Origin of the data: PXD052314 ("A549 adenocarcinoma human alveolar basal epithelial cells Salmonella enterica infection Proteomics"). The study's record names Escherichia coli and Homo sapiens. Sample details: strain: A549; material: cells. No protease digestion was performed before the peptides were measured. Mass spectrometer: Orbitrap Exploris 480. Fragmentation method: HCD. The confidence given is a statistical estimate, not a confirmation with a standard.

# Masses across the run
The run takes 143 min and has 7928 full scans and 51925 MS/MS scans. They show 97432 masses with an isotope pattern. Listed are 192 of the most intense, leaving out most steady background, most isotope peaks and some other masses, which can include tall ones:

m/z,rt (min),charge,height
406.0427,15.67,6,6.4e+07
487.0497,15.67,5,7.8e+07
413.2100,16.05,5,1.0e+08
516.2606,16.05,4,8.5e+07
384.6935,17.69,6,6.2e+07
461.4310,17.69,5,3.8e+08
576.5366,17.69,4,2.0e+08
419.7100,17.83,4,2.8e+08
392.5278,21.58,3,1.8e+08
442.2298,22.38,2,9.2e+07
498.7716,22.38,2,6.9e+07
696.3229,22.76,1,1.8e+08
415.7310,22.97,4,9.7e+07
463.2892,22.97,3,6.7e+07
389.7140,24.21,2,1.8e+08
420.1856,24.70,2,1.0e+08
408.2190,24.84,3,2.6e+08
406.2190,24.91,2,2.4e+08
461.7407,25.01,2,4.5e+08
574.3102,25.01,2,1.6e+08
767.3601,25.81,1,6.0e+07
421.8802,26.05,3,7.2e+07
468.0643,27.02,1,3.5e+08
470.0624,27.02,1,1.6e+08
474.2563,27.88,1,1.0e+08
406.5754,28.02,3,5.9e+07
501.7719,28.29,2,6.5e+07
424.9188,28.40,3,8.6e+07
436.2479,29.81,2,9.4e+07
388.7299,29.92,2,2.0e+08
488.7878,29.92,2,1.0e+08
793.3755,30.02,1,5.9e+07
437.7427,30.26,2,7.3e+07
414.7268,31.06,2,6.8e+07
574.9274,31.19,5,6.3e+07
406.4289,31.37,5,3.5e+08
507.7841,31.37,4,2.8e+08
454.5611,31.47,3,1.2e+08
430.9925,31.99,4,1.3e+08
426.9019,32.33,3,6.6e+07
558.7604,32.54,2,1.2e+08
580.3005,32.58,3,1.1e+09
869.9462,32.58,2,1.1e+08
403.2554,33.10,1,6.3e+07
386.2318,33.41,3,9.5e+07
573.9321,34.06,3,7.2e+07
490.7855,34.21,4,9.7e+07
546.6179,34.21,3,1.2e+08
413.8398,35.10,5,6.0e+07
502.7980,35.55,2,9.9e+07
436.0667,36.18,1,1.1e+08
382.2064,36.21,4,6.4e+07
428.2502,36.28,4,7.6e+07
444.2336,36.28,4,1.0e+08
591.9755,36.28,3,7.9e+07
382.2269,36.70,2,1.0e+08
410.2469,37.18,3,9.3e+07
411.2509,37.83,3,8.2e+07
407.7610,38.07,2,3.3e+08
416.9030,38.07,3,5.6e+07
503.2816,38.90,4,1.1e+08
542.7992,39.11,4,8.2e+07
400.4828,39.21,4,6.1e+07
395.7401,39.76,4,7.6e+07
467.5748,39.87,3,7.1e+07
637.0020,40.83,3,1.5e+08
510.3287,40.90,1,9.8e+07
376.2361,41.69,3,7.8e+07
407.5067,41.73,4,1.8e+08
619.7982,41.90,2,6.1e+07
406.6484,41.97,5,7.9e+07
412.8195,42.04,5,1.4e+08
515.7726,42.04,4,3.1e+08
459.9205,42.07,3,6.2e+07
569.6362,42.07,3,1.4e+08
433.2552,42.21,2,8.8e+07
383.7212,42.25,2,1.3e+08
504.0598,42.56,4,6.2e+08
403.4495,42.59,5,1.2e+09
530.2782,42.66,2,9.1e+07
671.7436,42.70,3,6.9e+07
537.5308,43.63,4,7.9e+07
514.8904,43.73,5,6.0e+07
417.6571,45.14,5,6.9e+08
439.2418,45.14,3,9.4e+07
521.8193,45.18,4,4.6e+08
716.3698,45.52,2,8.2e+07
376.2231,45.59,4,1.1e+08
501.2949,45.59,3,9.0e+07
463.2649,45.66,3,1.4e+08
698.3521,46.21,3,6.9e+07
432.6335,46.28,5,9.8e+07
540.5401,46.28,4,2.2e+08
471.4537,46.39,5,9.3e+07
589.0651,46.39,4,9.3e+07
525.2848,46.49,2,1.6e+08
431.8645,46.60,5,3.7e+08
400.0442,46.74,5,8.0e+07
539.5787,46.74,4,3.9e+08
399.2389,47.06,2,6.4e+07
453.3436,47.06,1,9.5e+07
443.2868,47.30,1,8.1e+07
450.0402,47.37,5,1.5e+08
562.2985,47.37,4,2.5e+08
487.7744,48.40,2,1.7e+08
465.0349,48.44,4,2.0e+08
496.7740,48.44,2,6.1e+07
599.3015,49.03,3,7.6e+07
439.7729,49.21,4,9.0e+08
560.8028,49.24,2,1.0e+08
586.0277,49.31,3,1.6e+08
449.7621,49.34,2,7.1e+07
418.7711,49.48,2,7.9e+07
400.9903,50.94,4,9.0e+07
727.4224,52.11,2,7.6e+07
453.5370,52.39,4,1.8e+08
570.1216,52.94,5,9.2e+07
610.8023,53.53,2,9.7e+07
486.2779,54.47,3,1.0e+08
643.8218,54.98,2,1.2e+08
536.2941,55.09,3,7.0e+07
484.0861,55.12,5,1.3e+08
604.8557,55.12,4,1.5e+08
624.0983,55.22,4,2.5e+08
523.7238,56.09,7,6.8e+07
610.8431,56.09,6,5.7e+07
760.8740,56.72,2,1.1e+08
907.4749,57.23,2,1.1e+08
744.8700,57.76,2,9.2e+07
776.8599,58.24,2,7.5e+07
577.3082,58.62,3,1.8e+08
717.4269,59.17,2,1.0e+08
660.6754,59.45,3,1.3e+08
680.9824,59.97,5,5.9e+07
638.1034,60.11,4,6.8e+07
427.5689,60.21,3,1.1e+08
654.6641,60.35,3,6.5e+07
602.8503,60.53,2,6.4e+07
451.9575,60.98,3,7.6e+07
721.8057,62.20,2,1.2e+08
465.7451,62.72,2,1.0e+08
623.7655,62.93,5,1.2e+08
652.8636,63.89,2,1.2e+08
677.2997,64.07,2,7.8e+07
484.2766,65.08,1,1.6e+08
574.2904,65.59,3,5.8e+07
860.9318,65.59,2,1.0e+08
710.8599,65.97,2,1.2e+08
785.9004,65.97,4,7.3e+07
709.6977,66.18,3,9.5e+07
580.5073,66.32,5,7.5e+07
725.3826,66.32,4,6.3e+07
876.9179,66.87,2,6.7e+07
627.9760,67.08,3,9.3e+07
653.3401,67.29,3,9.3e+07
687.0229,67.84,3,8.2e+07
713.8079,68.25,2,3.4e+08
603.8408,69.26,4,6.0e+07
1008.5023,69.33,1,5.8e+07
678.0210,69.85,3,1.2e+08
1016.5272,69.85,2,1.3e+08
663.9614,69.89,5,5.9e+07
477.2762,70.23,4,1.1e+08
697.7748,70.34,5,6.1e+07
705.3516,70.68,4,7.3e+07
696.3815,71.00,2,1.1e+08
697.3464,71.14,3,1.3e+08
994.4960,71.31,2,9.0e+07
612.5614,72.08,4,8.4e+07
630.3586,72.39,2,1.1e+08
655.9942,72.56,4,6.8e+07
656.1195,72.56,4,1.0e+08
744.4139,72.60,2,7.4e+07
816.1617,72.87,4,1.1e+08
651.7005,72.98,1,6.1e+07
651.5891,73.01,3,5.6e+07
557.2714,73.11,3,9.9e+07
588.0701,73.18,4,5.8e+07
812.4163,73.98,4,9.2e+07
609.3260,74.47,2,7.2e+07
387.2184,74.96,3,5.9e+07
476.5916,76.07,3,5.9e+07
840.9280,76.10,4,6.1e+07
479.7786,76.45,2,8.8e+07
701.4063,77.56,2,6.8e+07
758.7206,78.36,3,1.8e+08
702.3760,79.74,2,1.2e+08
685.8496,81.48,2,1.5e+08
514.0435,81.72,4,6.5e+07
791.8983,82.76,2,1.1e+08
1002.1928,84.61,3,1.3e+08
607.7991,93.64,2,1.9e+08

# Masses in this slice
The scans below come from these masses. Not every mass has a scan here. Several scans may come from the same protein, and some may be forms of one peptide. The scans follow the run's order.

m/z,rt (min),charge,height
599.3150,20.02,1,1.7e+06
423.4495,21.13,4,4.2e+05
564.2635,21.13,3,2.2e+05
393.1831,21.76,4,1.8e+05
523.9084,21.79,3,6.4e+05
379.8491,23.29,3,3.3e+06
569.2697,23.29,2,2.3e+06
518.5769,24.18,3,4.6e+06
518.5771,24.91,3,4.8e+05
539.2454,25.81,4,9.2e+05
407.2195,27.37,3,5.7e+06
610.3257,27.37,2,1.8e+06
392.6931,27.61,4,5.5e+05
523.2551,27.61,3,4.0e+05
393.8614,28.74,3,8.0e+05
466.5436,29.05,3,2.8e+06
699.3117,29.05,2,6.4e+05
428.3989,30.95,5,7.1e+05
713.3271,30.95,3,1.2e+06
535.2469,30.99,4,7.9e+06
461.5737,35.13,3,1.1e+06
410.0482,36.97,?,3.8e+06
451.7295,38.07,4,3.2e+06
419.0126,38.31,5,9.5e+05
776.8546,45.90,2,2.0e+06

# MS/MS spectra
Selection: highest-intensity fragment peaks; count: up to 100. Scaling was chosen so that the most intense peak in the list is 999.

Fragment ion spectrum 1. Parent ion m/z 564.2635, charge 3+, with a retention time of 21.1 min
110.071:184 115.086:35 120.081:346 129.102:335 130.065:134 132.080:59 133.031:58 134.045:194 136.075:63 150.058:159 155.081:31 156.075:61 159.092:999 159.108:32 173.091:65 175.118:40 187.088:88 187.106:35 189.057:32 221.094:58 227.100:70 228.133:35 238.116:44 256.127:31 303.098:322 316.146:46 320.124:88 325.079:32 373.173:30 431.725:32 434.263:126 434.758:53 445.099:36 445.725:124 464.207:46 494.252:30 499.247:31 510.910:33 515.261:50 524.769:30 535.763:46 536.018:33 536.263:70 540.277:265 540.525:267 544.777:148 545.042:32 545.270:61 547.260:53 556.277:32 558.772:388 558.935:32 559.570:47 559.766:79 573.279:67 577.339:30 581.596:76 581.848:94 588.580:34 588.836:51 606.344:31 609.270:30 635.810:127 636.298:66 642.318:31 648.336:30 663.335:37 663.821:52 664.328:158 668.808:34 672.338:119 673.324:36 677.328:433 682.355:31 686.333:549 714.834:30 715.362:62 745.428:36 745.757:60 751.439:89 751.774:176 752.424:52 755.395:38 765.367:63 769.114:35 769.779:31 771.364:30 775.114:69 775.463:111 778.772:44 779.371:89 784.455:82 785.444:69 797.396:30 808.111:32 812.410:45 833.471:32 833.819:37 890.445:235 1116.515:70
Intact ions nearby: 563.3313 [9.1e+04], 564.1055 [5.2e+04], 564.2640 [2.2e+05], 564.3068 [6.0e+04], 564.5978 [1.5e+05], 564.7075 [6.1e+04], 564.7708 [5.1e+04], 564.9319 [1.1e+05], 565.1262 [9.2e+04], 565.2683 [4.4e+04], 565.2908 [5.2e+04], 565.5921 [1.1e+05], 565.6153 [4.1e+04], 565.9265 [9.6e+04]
Best match: HRMEKAHPEPGTWD (99%)
What each peak is:
  110.071 imm H
  134.045 y1+
  159.092 imm W
  238.116 int PGT-H2O
  256.127 int PGT
  320.124 y2+
  445.725 b7++
  494.252 b8++
  558.772 b9++
  635.810 b11++
  677.328 b12-H2O++
  686.333 b12++
  779.371 b13++
  890.445 b7+

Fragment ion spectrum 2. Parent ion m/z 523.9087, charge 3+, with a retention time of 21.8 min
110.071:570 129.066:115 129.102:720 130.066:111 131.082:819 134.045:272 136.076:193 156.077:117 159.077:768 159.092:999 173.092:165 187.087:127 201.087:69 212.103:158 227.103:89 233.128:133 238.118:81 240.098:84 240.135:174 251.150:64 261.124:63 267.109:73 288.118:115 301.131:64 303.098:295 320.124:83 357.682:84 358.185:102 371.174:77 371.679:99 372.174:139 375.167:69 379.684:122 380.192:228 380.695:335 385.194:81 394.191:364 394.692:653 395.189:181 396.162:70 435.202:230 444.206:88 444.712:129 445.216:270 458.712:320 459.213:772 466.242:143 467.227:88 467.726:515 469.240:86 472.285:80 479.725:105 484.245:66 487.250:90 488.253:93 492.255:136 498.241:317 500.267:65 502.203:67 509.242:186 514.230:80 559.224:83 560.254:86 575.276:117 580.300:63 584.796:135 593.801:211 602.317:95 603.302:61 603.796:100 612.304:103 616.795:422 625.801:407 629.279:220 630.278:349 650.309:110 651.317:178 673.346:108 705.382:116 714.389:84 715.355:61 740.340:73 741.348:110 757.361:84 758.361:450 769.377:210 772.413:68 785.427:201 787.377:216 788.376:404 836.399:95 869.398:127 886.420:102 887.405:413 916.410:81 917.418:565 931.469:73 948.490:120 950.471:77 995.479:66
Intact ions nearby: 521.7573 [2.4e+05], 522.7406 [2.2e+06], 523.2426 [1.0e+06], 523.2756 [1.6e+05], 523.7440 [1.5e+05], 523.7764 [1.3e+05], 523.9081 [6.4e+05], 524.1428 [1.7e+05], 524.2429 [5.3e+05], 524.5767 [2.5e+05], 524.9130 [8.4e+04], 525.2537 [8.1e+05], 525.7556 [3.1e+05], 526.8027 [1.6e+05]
Against scan 1, this peptide measures about 121.06 Da lighter. Recurring here: scan 1's y1+ and y2+. Shifted by that mass, divided by the ion's charge: that scan's b7+ to 769.377 (b6+ here), b7++ to 385.194 (b6++ here), b9++ to 498.241 (b8++ here), b11++ to 575.276 (b10++ here), b12++ to 625.801 (b11++ here).
Best match: RM(+15.99)EKAHPEPGTWD (90%)
What each peak is:
  110.071 imm H
  134.045 y1+
  159.092 imm W
  320.124 y2+
  385.194 b6++
  498.241 b8++
  575.276 b10++
  616.795 b11-H2O++
  625.801 b11++
  705.382 b6-CH4SO+
  769.377 b6+
  931.469 b8-CH4SO+
  995.479 b8+

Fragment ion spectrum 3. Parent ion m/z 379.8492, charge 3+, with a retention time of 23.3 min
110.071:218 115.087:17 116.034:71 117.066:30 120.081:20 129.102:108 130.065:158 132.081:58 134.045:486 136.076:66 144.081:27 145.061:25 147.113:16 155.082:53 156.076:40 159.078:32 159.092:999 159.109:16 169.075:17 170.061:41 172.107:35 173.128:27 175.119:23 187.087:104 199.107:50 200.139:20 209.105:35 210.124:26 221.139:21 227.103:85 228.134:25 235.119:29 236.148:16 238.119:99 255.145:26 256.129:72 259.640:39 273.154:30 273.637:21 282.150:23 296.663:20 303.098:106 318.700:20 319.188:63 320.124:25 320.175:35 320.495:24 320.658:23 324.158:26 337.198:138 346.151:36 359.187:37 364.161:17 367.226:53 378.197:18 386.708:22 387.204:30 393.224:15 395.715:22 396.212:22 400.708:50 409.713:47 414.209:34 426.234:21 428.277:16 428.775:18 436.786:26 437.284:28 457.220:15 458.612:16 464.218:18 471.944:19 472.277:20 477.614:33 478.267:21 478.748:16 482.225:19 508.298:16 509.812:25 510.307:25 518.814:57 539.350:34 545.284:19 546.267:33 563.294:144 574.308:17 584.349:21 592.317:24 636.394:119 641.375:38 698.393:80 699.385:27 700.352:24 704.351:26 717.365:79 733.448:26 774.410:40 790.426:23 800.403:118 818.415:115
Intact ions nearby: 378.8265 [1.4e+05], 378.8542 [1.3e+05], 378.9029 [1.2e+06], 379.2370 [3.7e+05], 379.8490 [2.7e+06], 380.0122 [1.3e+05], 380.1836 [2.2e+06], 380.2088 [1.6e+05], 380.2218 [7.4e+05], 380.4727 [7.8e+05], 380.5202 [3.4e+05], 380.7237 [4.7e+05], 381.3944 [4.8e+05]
Compared with scan 1, the neutral mass is about 553.24 Da lighter. The peaks in common include scan 1's y1+ and y2+. Moved by the same mass, divided by the ion's charge: scan 1's b7+ to 337.198 (b3+ here), b9++ to 282.150 (b5++ here), b11++ to 359.187 (b7++ here), b12++ to 409.713 (b8++ here).
Best match: KAHPEPGTWD (99%)
What each peak is:
  110.071 imm H
  116.034 y1-H2O+
  134.045 y1+
  155.082 int PG
  159.078 int GT
  159.092 imm W
  199.107 int PE-CO
  200.139 b2+
  209.105 int AH
  227.103 int PE
  235.119 int HP
  238.119 int PGT-H2O
  256.129 int PGT
  273.637 b5-NH3++
  282.150 b5++
  319.188 b3-H2O+
  320.124 y2+
  320.175 b3-NH3+
  324.158 int PEP
  337.198 b3+
  346.151 int HPE-H2O
  359.187 b7++
  364.161 int HPE
  400.708 b8-H2O++
  409.713 b8++
  482.225 int PEPGT
  545.284 b5-H2O+
  546.267 b5-NH3+
  563.294 b5+
  717.365 b7+
  800.403 b8-H2O+
  818.415 b8+

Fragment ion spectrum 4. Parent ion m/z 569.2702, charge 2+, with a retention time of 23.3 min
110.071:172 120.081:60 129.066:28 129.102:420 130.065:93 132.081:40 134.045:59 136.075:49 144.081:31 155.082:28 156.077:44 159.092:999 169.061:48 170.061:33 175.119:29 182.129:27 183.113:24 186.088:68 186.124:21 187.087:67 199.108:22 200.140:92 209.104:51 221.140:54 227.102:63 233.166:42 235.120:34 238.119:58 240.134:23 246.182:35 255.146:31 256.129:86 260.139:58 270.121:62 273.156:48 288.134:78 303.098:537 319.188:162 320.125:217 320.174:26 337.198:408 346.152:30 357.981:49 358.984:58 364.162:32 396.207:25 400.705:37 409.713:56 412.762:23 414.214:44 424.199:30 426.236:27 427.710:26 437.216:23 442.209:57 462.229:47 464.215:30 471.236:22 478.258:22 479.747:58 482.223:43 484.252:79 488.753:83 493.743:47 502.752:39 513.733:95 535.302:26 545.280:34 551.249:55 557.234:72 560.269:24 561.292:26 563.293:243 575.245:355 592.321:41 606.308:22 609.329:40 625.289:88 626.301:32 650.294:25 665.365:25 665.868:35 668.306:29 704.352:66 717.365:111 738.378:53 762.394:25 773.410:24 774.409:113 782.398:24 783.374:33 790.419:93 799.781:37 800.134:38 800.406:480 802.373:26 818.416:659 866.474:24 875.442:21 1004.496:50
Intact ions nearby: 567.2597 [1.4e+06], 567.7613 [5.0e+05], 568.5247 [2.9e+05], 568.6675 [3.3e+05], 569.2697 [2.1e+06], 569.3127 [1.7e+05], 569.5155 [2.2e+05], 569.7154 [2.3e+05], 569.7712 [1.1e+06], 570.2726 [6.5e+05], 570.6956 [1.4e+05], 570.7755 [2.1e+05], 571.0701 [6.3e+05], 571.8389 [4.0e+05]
The same neutral mass as scan 3, in a different charge state and at about the same time. Shared peaks include that scan's b2+, b3+, b5+, b7+, b8+, b8++, y1+ and y2+.
Best match: KAHPEPGTWD (99%)
What each peak is:
  110.071 imm H
  134.045 y1+
  155.082 int PG
  159.092 imm W
  182.129 b2-H2O+
  183.113 b2-NH3+
  199.108 int PE-CO
  200.140 b2+
  209.104 int AH
  227.102 int PE
  235.120 int HP
  238.119 int PGT-H2O
  256.129 int PGT
  260.139 int TW-CO
  288.134 int TW
  319.188 b3-H2O+
  320.125 y2+
  320.174 b3-NH3+
  337.198 b3+
  346.152 int HPE-H2O
  364.162 int HPE
  400.705 b8-H2O++
  409.713 b8++
  442.209 int PGTW
  482.223 int PEPGT
  493.743 b9-H2O++
  502.752 b9++
  535.302 a5+
  545.280 b5-H2O+
  557.234 y5-H2O+
  560.269 precursor-H2O++
  563.293 b5+
  575.245 y5+
  668.306 int PEPGTW
  717.365 b7+
  790.419 a8+
  800.406 b8-H2O+
  818.416 b8+
  1004.496 b9+

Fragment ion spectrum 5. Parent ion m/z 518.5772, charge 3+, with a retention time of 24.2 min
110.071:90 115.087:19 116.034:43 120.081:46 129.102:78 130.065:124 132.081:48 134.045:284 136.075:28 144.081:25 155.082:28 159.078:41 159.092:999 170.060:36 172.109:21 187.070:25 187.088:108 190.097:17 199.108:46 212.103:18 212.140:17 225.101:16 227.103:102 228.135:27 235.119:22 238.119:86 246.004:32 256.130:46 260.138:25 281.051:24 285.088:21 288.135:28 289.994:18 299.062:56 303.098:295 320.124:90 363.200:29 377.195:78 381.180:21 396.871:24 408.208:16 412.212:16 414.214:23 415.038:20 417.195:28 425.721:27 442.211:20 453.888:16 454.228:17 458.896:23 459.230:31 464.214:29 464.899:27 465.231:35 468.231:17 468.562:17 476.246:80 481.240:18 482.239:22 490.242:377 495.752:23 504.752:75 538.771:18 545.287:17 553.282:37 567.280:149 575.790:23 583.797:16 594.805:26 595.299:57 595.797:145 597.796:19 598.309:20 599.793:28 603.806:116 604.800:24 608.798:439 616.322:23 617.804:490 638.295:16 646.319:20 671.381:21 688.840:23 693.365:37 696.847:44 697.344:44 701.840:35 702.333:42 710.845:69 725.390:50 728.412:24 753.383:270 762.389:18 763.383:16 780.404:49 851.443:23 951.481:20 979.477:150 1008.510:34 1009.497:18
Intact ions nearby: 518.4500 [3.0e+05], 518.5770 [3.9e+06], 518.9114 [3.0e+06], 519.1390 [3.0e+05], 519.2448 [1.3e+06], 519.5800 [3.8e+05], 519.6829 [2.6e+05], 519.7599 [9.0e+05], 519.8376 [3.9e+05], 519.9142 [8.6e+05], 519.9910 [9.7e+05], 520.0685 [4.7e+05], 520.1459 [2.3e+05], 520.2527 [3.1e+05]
Against scan 2, the neutral mass is about 15.99 Da lighter. Shared peaks include scan 2's y1+ and y2+. Moved by the same mass, divided by the ion's charge: scan 2's b6+ to 753.383, b6++ to 377.195, b8+ to 979.477, b8++ to 490.242, b10++ to 567.280.
Best match: RMEKAHPEPGTWD (99%)
What each peak is:
  110.071 imm H
  116.034 y1-H2O+
  134.045 y1+
  155.082 int PG
  159.078 int GT
  159.092 imm W
  199.108 int PE-CO
  227.103 int PE
  235.119 int HP
  238.119 int PGT-H2O
  256.130 int PGT
  260.138 int TW-CO
  288.135 int TW
  320.124 y2+
  377.195 b6++
  417.195 b3+
  425.721 b7++
  442.211 int PGTW
  481.240 b8-H2O++
  490.242 b8++
  538.771 b9++
  545.287 b4+
  567.280 b10++
  598.309 b5-H2O+
  608.798 b11-H2O++
  616.322 b5+
  617.804 b11++
  701.840 b12-H2O++
  702.333 b12-NH3++
  710.845 b12++
  725.390 a6+
  753.383 b6+
  951.481 a8+
  979.477 b8+

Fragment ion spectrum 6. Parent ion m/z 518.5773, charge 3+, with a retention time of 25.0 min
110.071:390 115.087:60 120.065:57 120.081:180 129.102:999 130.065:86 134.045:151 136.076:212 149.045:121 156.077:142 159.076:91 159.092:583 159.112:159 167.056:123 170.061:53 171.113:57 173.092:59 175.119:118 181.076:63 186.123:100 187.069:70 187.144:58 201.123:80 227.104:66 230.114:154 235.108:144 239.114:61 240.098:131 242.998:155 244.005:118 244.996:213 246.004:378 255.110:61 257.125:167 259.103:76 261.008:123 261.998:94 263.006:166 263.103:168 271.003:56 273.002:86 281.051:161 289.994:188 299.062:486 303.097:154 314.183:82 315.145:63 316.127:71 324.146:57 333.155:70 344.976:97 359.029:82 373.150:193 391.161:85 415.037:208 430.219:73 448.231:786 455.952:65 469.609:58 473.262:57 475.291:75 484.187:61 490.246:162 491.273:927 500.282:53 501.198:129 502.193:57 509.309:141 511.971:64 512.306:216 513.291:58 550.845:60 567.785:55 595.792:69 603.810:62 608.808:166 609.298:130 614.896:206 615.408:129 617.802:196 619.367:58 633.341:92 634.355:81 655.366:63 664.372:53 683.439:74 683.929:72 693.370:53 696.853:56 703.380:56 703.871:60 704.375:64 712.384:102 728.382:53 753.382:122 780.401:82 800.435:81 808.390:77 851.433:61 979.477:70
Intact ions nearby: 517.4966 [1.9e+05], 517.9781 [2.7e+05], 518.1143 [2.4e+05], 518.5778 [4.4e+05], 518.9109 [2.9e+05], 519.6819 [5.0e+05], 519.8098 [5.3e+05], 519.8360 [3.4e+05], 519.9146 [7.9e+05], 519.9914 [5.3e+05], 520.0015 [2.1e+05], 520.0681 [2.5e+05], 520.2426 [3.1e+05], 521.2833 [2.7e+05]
Same precursor as scan 5. Shared peaks include scan 5's b6+, b8+, b8++, b11++ and y1+.
Best match: RMEKAHPEPGTWD (90%)
What each peak is:
  110.071 imm H
  134.045 y1+
  159.092 imm W
  490.246 b8++
  617.802 b11++
  753.382 b6+
  979.477 b8+

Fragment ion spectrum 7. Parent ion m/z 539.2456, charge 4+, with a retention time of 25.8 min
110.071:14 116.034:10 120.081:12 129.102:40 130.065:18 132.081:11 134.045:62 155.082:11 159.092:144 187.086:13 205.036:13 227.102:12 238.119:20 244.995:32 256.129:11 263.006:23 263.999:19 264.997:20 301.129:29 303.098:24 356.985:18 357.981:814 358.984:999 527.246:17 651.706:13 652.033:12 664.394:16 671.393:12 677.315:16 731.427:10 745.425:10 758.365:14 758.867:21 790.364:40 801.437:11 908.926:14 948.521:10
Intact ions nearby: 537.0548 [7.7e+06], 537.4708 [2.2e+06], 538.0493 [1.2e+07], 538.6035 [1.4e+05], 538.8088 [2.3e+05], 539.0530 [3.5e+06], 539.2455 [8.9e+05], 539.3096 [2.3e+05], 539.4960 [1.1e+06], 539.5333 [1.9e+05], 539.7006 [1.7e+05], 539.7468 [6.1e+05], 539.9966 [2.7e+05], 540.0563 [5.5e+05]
Compared with scan 2, this peptide measures about 584.25 Da heavier. Recurring here: that scan's y1+. Moved by the same mass, divided by the ion's charge: scan 2's b6++ to 677.315 (b10++ here), b8++ to 790.364 (b12++ here).
Best match: YHFHRM(+15.99)EKAHPEPGTWD (90%)
What each peak is:
  110.071 imm H
  116.034 y1-H2O+
  120.081 imm F
  134.045 y1+
  159.092 imm W
  301.129 b2+
  527.246 b12+++
  677.315 b10++
  790.364 b12++
  908.926 b15-H2O++

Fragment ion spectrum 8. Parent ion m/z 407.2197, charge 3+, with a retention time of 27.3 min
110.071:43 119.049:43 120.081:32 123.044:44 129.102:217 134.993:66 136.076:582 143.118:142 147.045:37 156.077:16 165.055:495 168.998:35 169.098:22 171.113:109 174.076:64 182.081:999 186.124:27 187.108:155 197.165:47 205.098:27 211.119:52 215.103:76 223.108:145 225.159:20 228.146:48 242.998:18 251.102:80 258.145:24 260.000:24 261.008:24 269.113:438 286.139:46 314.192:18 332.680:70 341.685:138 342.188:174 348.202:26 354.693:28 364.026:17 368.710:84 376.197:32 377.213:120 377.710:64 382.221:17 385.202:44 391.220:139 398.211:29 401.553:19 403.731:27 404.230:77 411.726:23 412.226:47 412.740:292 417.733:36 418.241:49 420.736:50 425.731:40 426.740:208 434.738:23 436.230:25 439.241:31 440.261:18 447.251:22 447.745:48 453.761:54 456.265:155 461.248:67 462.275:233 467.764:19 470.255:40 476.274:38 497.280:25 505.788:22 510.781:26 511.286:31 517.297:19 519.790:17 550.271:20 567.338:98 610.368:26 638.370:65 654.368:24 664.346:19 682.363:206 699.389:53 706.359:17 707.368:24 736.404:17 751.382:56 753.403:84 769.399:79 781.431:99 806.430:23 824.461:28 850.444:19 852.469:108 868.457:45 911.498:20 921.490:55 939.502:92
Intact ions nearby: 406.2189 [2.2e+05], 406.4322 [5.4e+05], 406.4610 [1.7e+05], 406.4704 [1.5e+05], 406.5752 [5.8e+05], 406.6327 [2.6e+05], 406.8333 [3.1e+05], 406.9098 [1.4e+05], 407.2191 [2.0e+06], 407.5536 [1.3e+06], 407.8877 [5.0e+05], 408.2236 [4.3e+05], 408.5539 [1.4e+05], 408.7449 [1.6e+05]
Best match: ARNPKDVAVSY (99%)
What each peak is:
  136.076 imm Y
  143.118 int VA-CO
  169.098 int VS-H2O
  171.113 int VA
  182.081 y1+
  187.108 int VS
  211.119 b2-NH3+
  215.103 int DV
  228.146 b2+
  251.102 y2-H2O+
  258.145 int AVS
  269.113 y2+
  286.139 int DVA
  314.192 a3+
  332.680 b6-H2O++
  341.685 b6++
  342.188 b3+
  391.220 b7++
  417.733 b8-H2O++
  426.740 b8++
  439.241 b4+
  467.764 b9-NH3++
  476.274 b9++
  510.781 b10-H2O++
  511.286 int PKDVA
  519.790 b10++
  567.338 b5+
  654.368 a6+
  682.363 b6+
  781.431 b7+
  852.469 b8+

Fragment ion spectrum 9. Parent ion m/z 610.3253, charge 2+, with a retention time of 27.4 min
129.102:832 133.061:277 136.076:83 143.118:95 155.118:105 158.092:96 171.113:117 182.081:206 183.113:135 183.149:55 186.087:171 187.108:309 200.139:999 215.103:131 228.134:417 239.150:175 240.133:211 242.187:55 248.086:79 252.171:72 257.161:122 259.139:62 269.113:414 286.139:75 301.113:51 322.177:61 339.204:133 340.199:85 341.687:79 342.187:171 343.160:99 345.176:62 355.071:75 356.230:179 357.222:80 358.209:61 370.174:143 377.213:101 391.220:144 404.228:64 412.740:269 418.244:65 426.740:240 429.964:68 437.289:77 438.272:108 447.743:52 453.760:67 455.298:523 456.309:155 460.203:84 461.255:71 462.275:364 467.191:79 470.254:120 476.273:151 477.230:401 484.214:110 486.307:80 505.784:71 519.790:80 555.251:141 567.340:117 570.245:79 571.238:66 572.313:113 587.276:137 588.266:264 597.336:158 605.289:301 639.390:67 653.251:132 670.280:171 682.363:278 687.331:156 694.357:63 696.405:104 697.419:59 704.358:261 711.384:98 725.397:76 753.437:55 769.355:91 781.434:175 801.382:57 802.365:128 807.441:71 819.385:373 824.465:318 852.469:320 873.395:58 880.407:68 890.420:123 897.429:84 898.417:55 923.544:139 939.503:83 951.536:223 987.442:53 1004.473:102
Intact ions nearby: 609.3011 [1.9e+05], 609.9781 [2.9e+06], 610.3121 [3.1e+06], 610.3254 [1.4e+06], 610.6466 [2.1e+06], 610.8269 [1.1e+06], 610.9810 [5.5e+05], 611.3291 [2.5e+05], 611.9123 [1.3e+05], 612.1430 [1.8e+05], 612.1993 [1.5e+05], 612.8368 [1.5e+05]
The same neutral mass as scan 8, in a different charge state and at about the same time. Recurring here: scan 8's b7+, b7++, b8+, b8++, b9++, b10++, y1+ and y2+.
Best match: ARNPKDVAVSY (99%)
What each peak is:
  136.076 imm Y
  182.081 y1+
  269.113 y2+
  341.687 b6++
  342.187 b3+
  391.220 b7++
  426.740 b8++
  476.273 b9++
  519.790 b10++
  567.340 b5+
  682.363 b6+
  753.437 a7+
  781.434 b7+
  852.469 b8+
  923.544 a9+
  951.536 b9+

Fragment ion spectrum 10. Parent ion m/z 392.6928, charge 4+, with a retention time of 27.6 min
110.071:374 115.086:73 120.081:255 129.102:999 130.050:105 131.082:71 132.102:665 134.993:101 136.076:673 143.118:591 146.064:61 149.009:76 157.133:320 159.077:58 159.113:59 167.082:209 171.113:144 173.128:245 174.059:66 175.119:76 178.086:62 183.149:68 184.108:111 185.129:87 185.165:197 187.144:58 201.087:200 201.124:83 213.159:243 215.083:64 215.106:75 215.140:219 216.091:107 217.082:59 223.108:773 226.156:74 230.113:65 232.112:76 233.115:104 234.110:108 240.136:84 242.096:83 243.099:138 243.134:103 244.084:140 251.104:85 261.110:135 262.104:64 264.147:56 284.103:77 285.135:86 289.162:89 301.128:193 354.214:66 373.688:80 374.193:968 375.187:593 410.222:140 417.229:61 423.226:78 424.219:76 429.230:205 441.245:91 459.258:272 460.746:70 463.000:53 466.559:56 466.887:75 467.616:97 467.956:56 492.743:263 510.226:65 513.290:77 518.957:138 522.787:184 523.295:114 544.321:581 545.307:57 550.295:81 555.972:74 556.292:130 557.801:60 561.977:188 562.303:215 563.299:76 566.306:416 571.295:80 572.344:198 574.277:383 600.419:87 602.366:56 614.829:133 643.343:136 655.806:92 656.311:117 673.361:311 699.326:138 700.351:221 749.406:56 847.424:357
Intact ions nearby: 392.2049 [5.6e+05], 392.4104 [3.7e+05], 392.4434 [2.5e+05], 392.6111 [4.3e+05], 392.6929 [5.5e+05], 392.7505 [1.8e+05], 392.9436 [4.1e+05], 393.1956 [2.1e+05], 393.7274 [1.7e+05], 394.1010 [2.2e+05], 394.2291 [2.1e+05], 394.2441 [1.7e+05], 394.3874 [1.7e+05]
Best match: AVSYYHFHRMEK (99%)
What each peak is:
  110.071 imm H
  120.081 imm F
  129.102 y1-H2O+
  136.076 imm Y
  143.118 a2+
  171.113 b2+
  240.136 b3-H2O+
  424.219 y6++
  466.559 y10+++
  492.743 y7++
  563.299 y4+
  574.277 y8++
  655.806 y9++
  656.311 y9++ 13C
  699.326 y10++
  700.351 y5+
  847.424 y6+

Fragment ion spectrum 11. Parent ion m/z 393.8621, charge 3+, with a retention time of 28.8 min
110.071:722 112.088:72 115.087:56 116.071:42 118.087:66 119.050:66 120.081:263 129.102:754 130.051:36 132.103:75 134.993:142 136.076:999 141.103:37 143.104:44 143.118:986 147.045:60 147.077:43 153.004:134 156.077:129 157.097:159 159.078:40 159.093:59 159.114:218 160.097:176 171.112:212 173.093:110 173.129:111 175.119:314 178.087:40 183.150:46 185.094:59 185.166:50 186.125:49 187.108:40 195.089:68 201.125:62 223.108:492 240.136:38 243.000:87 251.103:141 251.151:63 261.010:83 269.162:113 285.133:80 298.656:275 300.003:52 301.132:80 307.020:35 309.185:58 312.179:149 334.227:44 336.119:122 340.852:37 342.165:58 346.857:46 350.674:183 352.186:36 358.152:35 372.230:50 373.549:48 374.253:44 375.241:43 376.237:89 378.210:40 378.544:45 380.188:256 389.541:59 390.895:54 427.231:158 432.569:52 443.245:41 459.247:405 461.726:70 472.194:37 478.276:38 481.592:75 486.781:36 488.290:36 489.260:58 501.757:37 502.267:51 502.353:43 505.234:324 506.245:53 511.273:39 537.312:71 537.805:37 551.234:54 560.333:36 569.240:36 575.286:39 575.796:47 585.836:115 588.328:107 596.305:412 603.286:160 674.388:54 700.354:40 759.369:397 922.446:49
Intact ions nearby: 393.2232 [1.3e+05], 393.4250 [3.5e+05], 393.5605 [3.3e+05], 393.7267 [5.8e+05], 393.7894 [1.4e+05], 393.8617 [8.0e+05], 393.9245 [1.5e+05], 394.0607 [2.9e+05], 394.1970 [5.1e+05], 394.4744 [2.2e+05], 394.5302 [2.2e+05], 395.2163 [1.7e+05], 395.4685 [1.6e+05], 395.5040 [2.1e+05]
Relative to scan 10, this peptide measures about 388.18 Da lighter. Shared peaks include scan 10's b2+. Shifted by that mass, divided by the ion's charge: scan 10's y4+ to 175.119 (y1+ here), y5+ to 312.179 (y2+ here), y6+ to 459.247 (y3+ here), y7++ to 298.656 (y4++ here), y8++ to 380.188 (y5++ here).
Best match: AVSYYHFHR (99%)
What each peak is:
  110.071 imm H
  112.088 imm R-NH3
  120.081 imm F
  136.076 imm Y
  143.118 a2+
  159.114 int VS-CO
  171.112 b2+
  175.119 y1+
  187.108 int VS
  223.108 int SY-CO
  240.136 b3-H2O+
  251.103 int SY
  285.133 int HF
  298.656 y4++
  301.132 int YH
  312.179 y2+
  380.188 y5++
  459.247 y3+
  505.234 y7++
  596.305 y4+
  759.369 y5+

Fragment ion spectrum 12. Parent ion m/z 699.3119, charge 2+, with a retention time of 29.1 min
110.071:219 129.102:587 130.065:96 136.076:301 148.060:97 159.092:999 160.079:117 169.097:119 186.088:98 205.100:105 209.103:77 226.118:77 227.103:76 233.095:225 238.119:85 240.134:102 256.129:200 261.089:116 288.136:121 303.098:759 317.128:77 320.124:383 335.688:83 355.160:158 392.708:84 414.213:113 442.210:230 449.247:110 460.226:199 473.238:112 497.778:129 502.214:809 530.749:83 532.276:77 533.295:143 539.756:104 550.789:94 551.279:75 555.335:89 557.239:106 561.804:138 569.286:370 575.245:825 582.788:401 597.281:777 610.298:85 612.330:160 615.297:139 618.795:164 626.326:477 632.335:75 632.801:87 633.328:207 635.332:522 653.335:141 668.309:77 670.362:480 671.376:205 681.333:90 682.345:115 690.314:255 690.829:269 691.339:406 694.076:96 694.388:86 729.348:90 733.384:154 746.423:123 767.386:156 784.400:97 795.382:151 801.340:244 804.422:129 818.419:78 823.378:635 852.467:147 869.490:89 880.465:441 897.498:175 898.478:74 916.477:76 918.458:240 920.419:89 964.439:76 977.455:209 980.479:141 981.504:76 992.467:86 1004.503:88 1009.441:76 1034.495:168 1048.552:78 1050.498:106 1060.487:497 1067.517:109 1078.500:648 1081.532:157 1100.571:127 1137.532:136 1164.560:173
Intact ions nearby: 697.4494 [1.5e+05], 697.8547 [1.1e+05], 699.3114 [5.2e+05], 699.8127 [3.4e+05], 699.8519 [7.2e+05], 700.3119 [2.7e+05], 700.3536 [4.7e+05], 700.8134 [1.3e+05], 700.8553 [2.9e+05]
Relative to scan 5, this peptide measures about 156.10 Da lighter. The peaks in common include scan 5's y2+. Shifted by that mass, divided by the ion's charge: scan 5's b3+ to 261.089 (b2+ here), b5+ to 460.226 (b4+ here), b6+ to 597.281 (b5+ here), b8+ to 823.378 (b7+ here), b11++ to 539.756 (b10++ here).
Best match: MEKAHPEPGTWD (99%)
What each peak is:
  110.071 imm H
  159.092 imm W
  233.095 a2+
  238.119 int PGT-H2O
  256.129 int PGT
  261.089 b2+
  320.124 y2+
  442.210 b4-H2O+
  460.226 b4+
  530.749 b10-H2O++
  539.756 b10++
  557.239 y5-H2O+
  569.286 a5+
  575.245 y5+
  597.281 b5+
  632.801 b11++
  668.309 int PEPGTW
  690.314 precursor-H2O++
  795.382 a7+
  801.340 y7+
  823.378 b7+
  920.419 b8+
  977.455 b9+
  1009.441 y9+
  1050.498 a10+
  1060.487 b10-H2O+
  1078.500 b10+
  1137.532 y10+

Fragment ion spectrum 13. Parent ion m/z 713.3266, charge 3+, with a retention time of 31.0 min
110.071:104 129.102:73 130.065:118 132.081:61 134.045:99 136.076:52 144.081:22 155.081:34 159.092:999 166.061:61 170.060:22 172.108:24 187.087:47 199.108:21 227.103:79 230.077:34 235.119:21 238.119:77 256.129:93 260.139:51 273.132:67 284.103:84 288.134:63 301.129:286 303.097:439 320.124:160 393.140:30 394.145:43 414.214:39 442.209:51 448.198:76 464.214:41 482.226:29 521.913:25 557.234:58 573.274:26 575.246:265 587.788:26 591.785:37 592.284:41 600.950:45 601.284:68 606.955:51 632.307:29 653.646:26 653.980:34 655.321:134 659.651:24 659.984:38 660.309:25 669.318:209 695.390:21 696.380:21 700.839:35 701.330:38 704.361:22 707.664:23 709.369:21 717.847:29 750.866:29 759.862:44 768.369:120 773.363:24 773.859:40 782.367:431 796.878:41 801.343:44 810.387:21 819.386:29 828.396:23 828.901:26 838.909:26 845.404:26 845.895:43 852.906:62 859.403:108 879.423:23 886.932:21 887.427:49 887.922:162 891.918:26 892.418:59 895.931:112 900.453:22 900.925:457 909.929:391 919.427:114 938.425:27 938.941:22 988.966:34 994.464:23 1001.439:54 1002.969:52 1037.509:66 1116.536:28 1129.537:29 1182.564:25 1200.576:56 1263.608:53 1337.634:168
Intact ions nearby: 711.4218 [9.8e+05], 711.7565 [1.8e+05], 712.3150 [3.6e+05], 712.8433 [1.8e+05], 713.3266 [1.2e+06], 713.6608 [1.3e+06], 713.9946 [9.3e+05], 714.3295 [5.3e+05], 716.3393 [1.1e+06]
Compared with scan 7, the neutral mass is about 16.00 Da lighter. Recurring here: that scan's b2+ and y1+. Moved by the same mass, divided by the ion's charge: that scan's b10++ to 669.318, b12++ to 782.367.
Best match: YHFHRMEKAHPEPGTWD (99%)
What each peak is:
  110.071 imm H
  134.045 y1+
  136.076 imm Y
  155.081 int PG
  159.092 imm W
  199.108 int PE-CO
  227.103 int PE
  235.119 int HP
  238.119 int PGT-H2O
  256.129 int PGT
  260.139 int TW-CO
  273.132 a2+
  288.134 int TW
  301.129 b2+
  320.124 y2+
  442.209 int PGTW
  448.198 b3+
  482.226 int PEPGT
  557.234 y5-H2O+
  575.246 y5+
  591.785 b9-H2O++
  592.284 b9-H2O++ 13C
  660.309 b10-H2O++
  669.318 b10++
  717.847 b11++
  773.363 b12-H2O++
  773.859 b12-NH3++
  782.367 b12++
  801.343 y7+
  845.895 y14++
  859.403 b14++
  900.925 b15-H2O++
  909.929 b15++
  919.427 y15++
  994.464 b16-NH3++
  1001.439 b7+
  1002.969 b16++
  1129.537 b8+
  1182.564 b9-H2O+
  1200.576 b9+
  1337.634 b10+

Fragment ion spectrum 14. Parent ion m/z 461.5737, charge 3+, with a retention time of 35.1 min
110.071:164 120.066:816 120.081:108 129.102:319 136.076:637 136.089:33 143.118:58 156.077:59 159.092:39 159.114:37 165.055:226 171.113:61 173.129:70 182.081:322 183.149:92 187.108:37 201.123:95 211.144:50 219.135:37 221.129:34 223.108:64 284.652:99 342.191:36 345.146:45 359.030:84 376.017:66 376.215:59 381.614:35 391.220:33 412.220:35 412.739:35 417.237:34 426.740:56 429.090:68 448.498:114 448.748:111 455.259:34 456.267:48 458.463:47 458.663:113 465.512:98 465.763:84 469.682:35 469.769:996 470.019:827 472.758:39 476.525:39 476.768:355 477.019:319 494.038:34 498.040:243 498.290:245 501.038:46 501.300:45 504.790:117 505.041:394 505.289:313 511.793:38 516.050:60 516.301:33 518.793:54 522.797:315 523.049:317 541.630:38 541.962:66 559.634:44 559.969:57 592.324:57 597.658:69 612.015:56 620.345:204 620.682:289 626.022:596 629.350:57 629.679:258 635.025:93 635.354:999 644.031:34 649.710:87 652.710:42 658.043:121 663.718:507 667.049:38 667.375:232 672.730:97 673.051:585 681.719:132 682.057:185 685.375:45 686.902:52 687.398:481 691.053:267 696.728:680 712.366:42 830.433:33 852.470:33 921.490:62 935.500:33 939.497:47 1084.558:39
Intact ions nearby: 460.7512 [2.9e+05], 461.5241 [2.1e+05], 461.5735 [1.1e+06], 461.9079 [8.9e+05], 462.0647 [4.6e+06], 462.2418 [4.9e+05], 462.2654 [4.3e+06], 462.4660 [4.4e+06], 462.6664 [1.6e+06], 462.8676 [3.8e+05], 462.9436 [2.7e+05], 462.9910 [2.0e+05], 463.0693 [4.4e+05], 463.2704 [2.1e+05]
Relative to scan 8, this peptide measures about 163.06 Da heavier. Recurring here: scan 8's b3+, b7++, b8+, b8++ and y1+.
Best match: ARNPKDVAVSYY (90%)
What each peak is:
  136.076 imm Y
  182.081 y1+
  342.191 b3+
  345.146 y2+
  391.220 b7++
  426.740 b8++
  852.470 b8+

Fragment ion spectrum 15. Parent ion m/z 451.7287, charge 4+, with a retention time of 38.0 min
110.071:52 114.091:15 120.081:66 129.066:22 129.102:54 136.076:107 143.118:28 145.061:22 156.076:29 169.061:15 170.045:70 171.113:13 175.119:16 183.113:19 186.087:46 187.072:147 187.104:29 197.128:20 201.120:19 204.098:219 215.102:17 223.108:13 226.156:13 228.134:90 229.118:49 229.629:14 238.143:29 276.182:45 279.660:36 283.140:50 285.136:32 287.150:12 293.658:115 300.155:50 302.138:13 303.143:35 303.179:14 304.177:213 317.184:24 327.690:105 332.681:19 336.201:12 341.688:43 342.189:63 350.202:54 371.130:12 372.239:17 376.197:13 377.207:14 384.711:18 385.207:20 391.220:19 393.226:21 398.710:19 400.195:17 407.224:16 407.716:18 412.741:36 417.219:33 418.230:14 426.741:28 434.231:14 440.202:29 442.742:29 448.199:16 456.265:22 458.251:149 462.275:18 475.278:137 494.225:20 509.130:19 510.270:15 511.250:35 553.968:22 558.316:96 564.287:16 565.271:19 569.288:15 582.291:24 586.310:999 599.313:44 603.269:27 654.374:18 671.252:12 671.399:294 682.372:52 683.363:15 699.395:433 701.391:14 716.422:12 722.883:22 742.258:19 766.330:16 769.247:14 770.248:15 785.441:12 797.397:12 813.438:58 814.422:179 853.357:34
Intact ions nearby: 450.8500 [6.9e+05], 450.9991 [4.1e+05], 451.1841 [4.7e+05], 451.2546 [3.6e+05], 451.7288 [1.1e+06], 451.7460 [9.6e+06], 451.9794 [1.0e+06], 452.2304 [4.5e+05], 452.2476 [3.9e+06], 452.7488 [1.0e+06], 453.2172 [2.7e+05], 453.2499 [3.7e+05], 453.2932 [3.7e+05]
Compared with scan 14, the neutral mass is about 421.19 Da heavier. Recurring here: that scan's b3+, b7++ and b8++. Moved by the same mass: scan 14's y1+ to 603.269 (y4+ here), y2+ to 766.330 (y5+ here).
Best match: ARNPKDVAVSYYHFH (90%)
What each peak is:
  110.071 imm H
  120.081 imm F
  136.076 imm Y
  156.076 y1+
  285.136 y2-H2O+
  302.138 y4++
  303.143 y2+
  332.681 b6-H2O++
  341.688 b6++
  342.189 b3+
  391.220 b7++
  418.230 b8-NH3++
  426.741 b8++
  440.202 y3+
  603.269 y4+
  682.372 b6+
  766.330 y5+
  853.357 y6+
Likely also present: RFPGQLNA, charge 2, m/z 451.75; its peaks: y2+ 204.098, b2+ 304.177, y3+ 317.184, b4+ 458.251, b5+ 586.310, y6+ 599.313, b6+ 699.395, b7+ 813.438

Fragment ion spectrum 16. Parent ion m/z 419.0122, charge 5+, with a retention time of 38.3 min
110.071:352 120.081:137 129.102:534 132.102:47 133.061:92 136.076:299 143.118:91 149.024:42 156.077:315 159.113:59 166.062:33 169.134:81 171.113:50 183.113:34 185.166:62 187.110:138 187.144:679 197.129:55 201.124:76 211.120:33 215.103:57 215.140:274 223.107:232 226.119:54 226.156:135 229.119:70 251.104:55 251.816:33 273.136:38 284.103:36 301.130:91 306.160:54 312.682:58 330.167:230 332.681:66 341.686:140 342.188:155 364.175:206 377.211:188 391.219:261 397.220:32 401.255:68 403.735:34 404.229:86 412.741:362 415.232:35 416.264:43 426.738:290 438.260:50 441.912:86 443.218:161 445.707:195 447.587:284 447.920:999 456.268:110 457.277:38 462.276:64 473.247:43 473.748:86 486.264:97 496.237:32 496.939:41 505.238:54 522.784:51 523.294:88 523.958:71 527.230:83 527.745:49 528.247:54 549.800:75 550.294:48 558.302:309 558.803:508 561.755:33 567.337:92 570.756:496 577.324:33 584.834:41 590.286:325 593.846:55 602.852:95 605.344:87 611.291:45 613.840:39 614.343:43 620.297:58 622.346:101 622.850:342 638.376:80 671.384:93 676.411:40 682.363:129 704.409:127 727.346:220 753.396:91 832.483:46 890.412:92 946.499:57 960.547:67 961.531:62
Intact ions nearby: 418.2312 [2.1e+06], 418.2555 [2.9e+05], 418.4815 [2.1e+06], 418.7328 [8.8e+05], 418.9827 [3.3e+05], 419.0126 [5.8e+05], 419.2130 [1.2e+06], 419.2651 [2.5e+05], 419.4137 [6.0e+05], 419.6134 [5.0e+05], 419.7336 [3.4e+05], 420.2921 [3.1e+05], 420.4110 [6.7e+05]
Relative to scan 15, the neutral mass is about 287.14 Da heavier. Shared peaks include scan 15's b3+, b6+, b6++, b7++ and b8++. Moved by the same mass, divided by the ion's charge: that scan's y1+ to 443.218 (y3+ here), y2+ to 590.286 (y4+ here), y3+ to 727.346 (y5+ here), y4+ to 890.412 (y6+ here), y4++ to 445.707 (y6++ here).
Best match: ARNPKDVAVSYYHFHRM (99%)
What each peak is:
  110.071 imm H
  120.081 imm F
  136.076 imm Y
  211.120 b2-NH3+
  306.160 y2+
  332.681 b6-H2O++
  341.686 b6++
  342.188 b3+
  364.175 y5++
  391.219 b7++
  426.738 b8++
  443.218 y3+
  445.707 y6++
  561.755 y8-H2O++
  567.337 b5+
  570.756 y8++
  590.286 y4+
  611.291 y9-H2O++
  620.297 y9++
  682.363 b6+
  727.346 y5+
  890.412 y6+

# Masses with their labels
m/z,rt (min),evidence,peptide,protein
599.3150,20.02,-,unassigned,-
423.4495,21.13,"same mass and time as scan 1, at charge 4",HRMEKAHPEPGTWD,SULT1A3
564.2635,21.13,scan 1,HRMEKAHPEPGTWD,SULT1A3
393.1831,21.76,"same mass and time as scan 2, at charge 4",RM(+15.99)EKAHPEPGTWD,SULT1A3
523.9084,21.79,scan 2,RM(+15.99)EKAHPEPGTWD,SULT1A3
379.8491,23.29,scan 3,KAHPEPGTWD,SULT1A3
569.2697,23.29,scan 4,KAHPEPGTWD,SULT1A3
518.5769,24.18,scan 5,RMEKAHPEPGTWD,SULT1A3
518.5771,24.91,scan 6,RMEKAHPEPGTWD,SULT1A3
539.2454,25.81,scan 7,YHFHRM(+15.99)EKAHPEPGTWD,SULT1A3
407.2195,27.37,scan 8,ARNPKDVAVSY,SULT1A3
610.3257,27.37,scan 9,ARNPKDVAVSY,SULT1A3
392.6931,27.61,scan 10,AVSYYHFHRMEK,SULT1A3
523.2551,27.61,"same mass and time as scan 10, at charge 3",AVSYYHFHRMEK,SULT1A3
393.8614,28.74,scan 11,AVSYYHFHR,SULT1A3
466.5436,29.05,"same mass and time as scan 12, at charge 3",MEKAHPEPGTWD,SULT1A3
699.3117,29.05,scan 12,MEKAHPEPGTWD,SULT1A3
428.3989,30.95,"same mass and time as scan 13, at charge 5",YHFHRMEKAHPEPGTWD,SULT1A3
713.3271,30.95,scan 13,YHFHRMEKAHPEPGTWD,SULT1A3
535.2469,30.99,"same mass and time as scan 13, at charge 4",YHFHRMEKAHPEPGTWD,SULT1A3
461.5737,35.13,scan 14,ARNPKDVAVSYY,SULT1A3
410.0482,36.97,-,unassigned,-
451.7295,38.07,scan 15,ARNPKDVAVSYYHFH,SULT1A3
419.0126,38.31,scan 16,ARNPKDVAVSYYHFHRM,SULT1A3
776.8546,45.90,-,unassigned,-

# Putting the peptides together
- Scans 1, 2, 3, 4, 5, 6, 7, 8, 9, 10, 11, 12, 13, 14, 15 and 16: 11 peptides of Sulfotransferase 1A3 (SULT1A3, P0DMM9). These scans cover residues 129-156 of its 295 residues.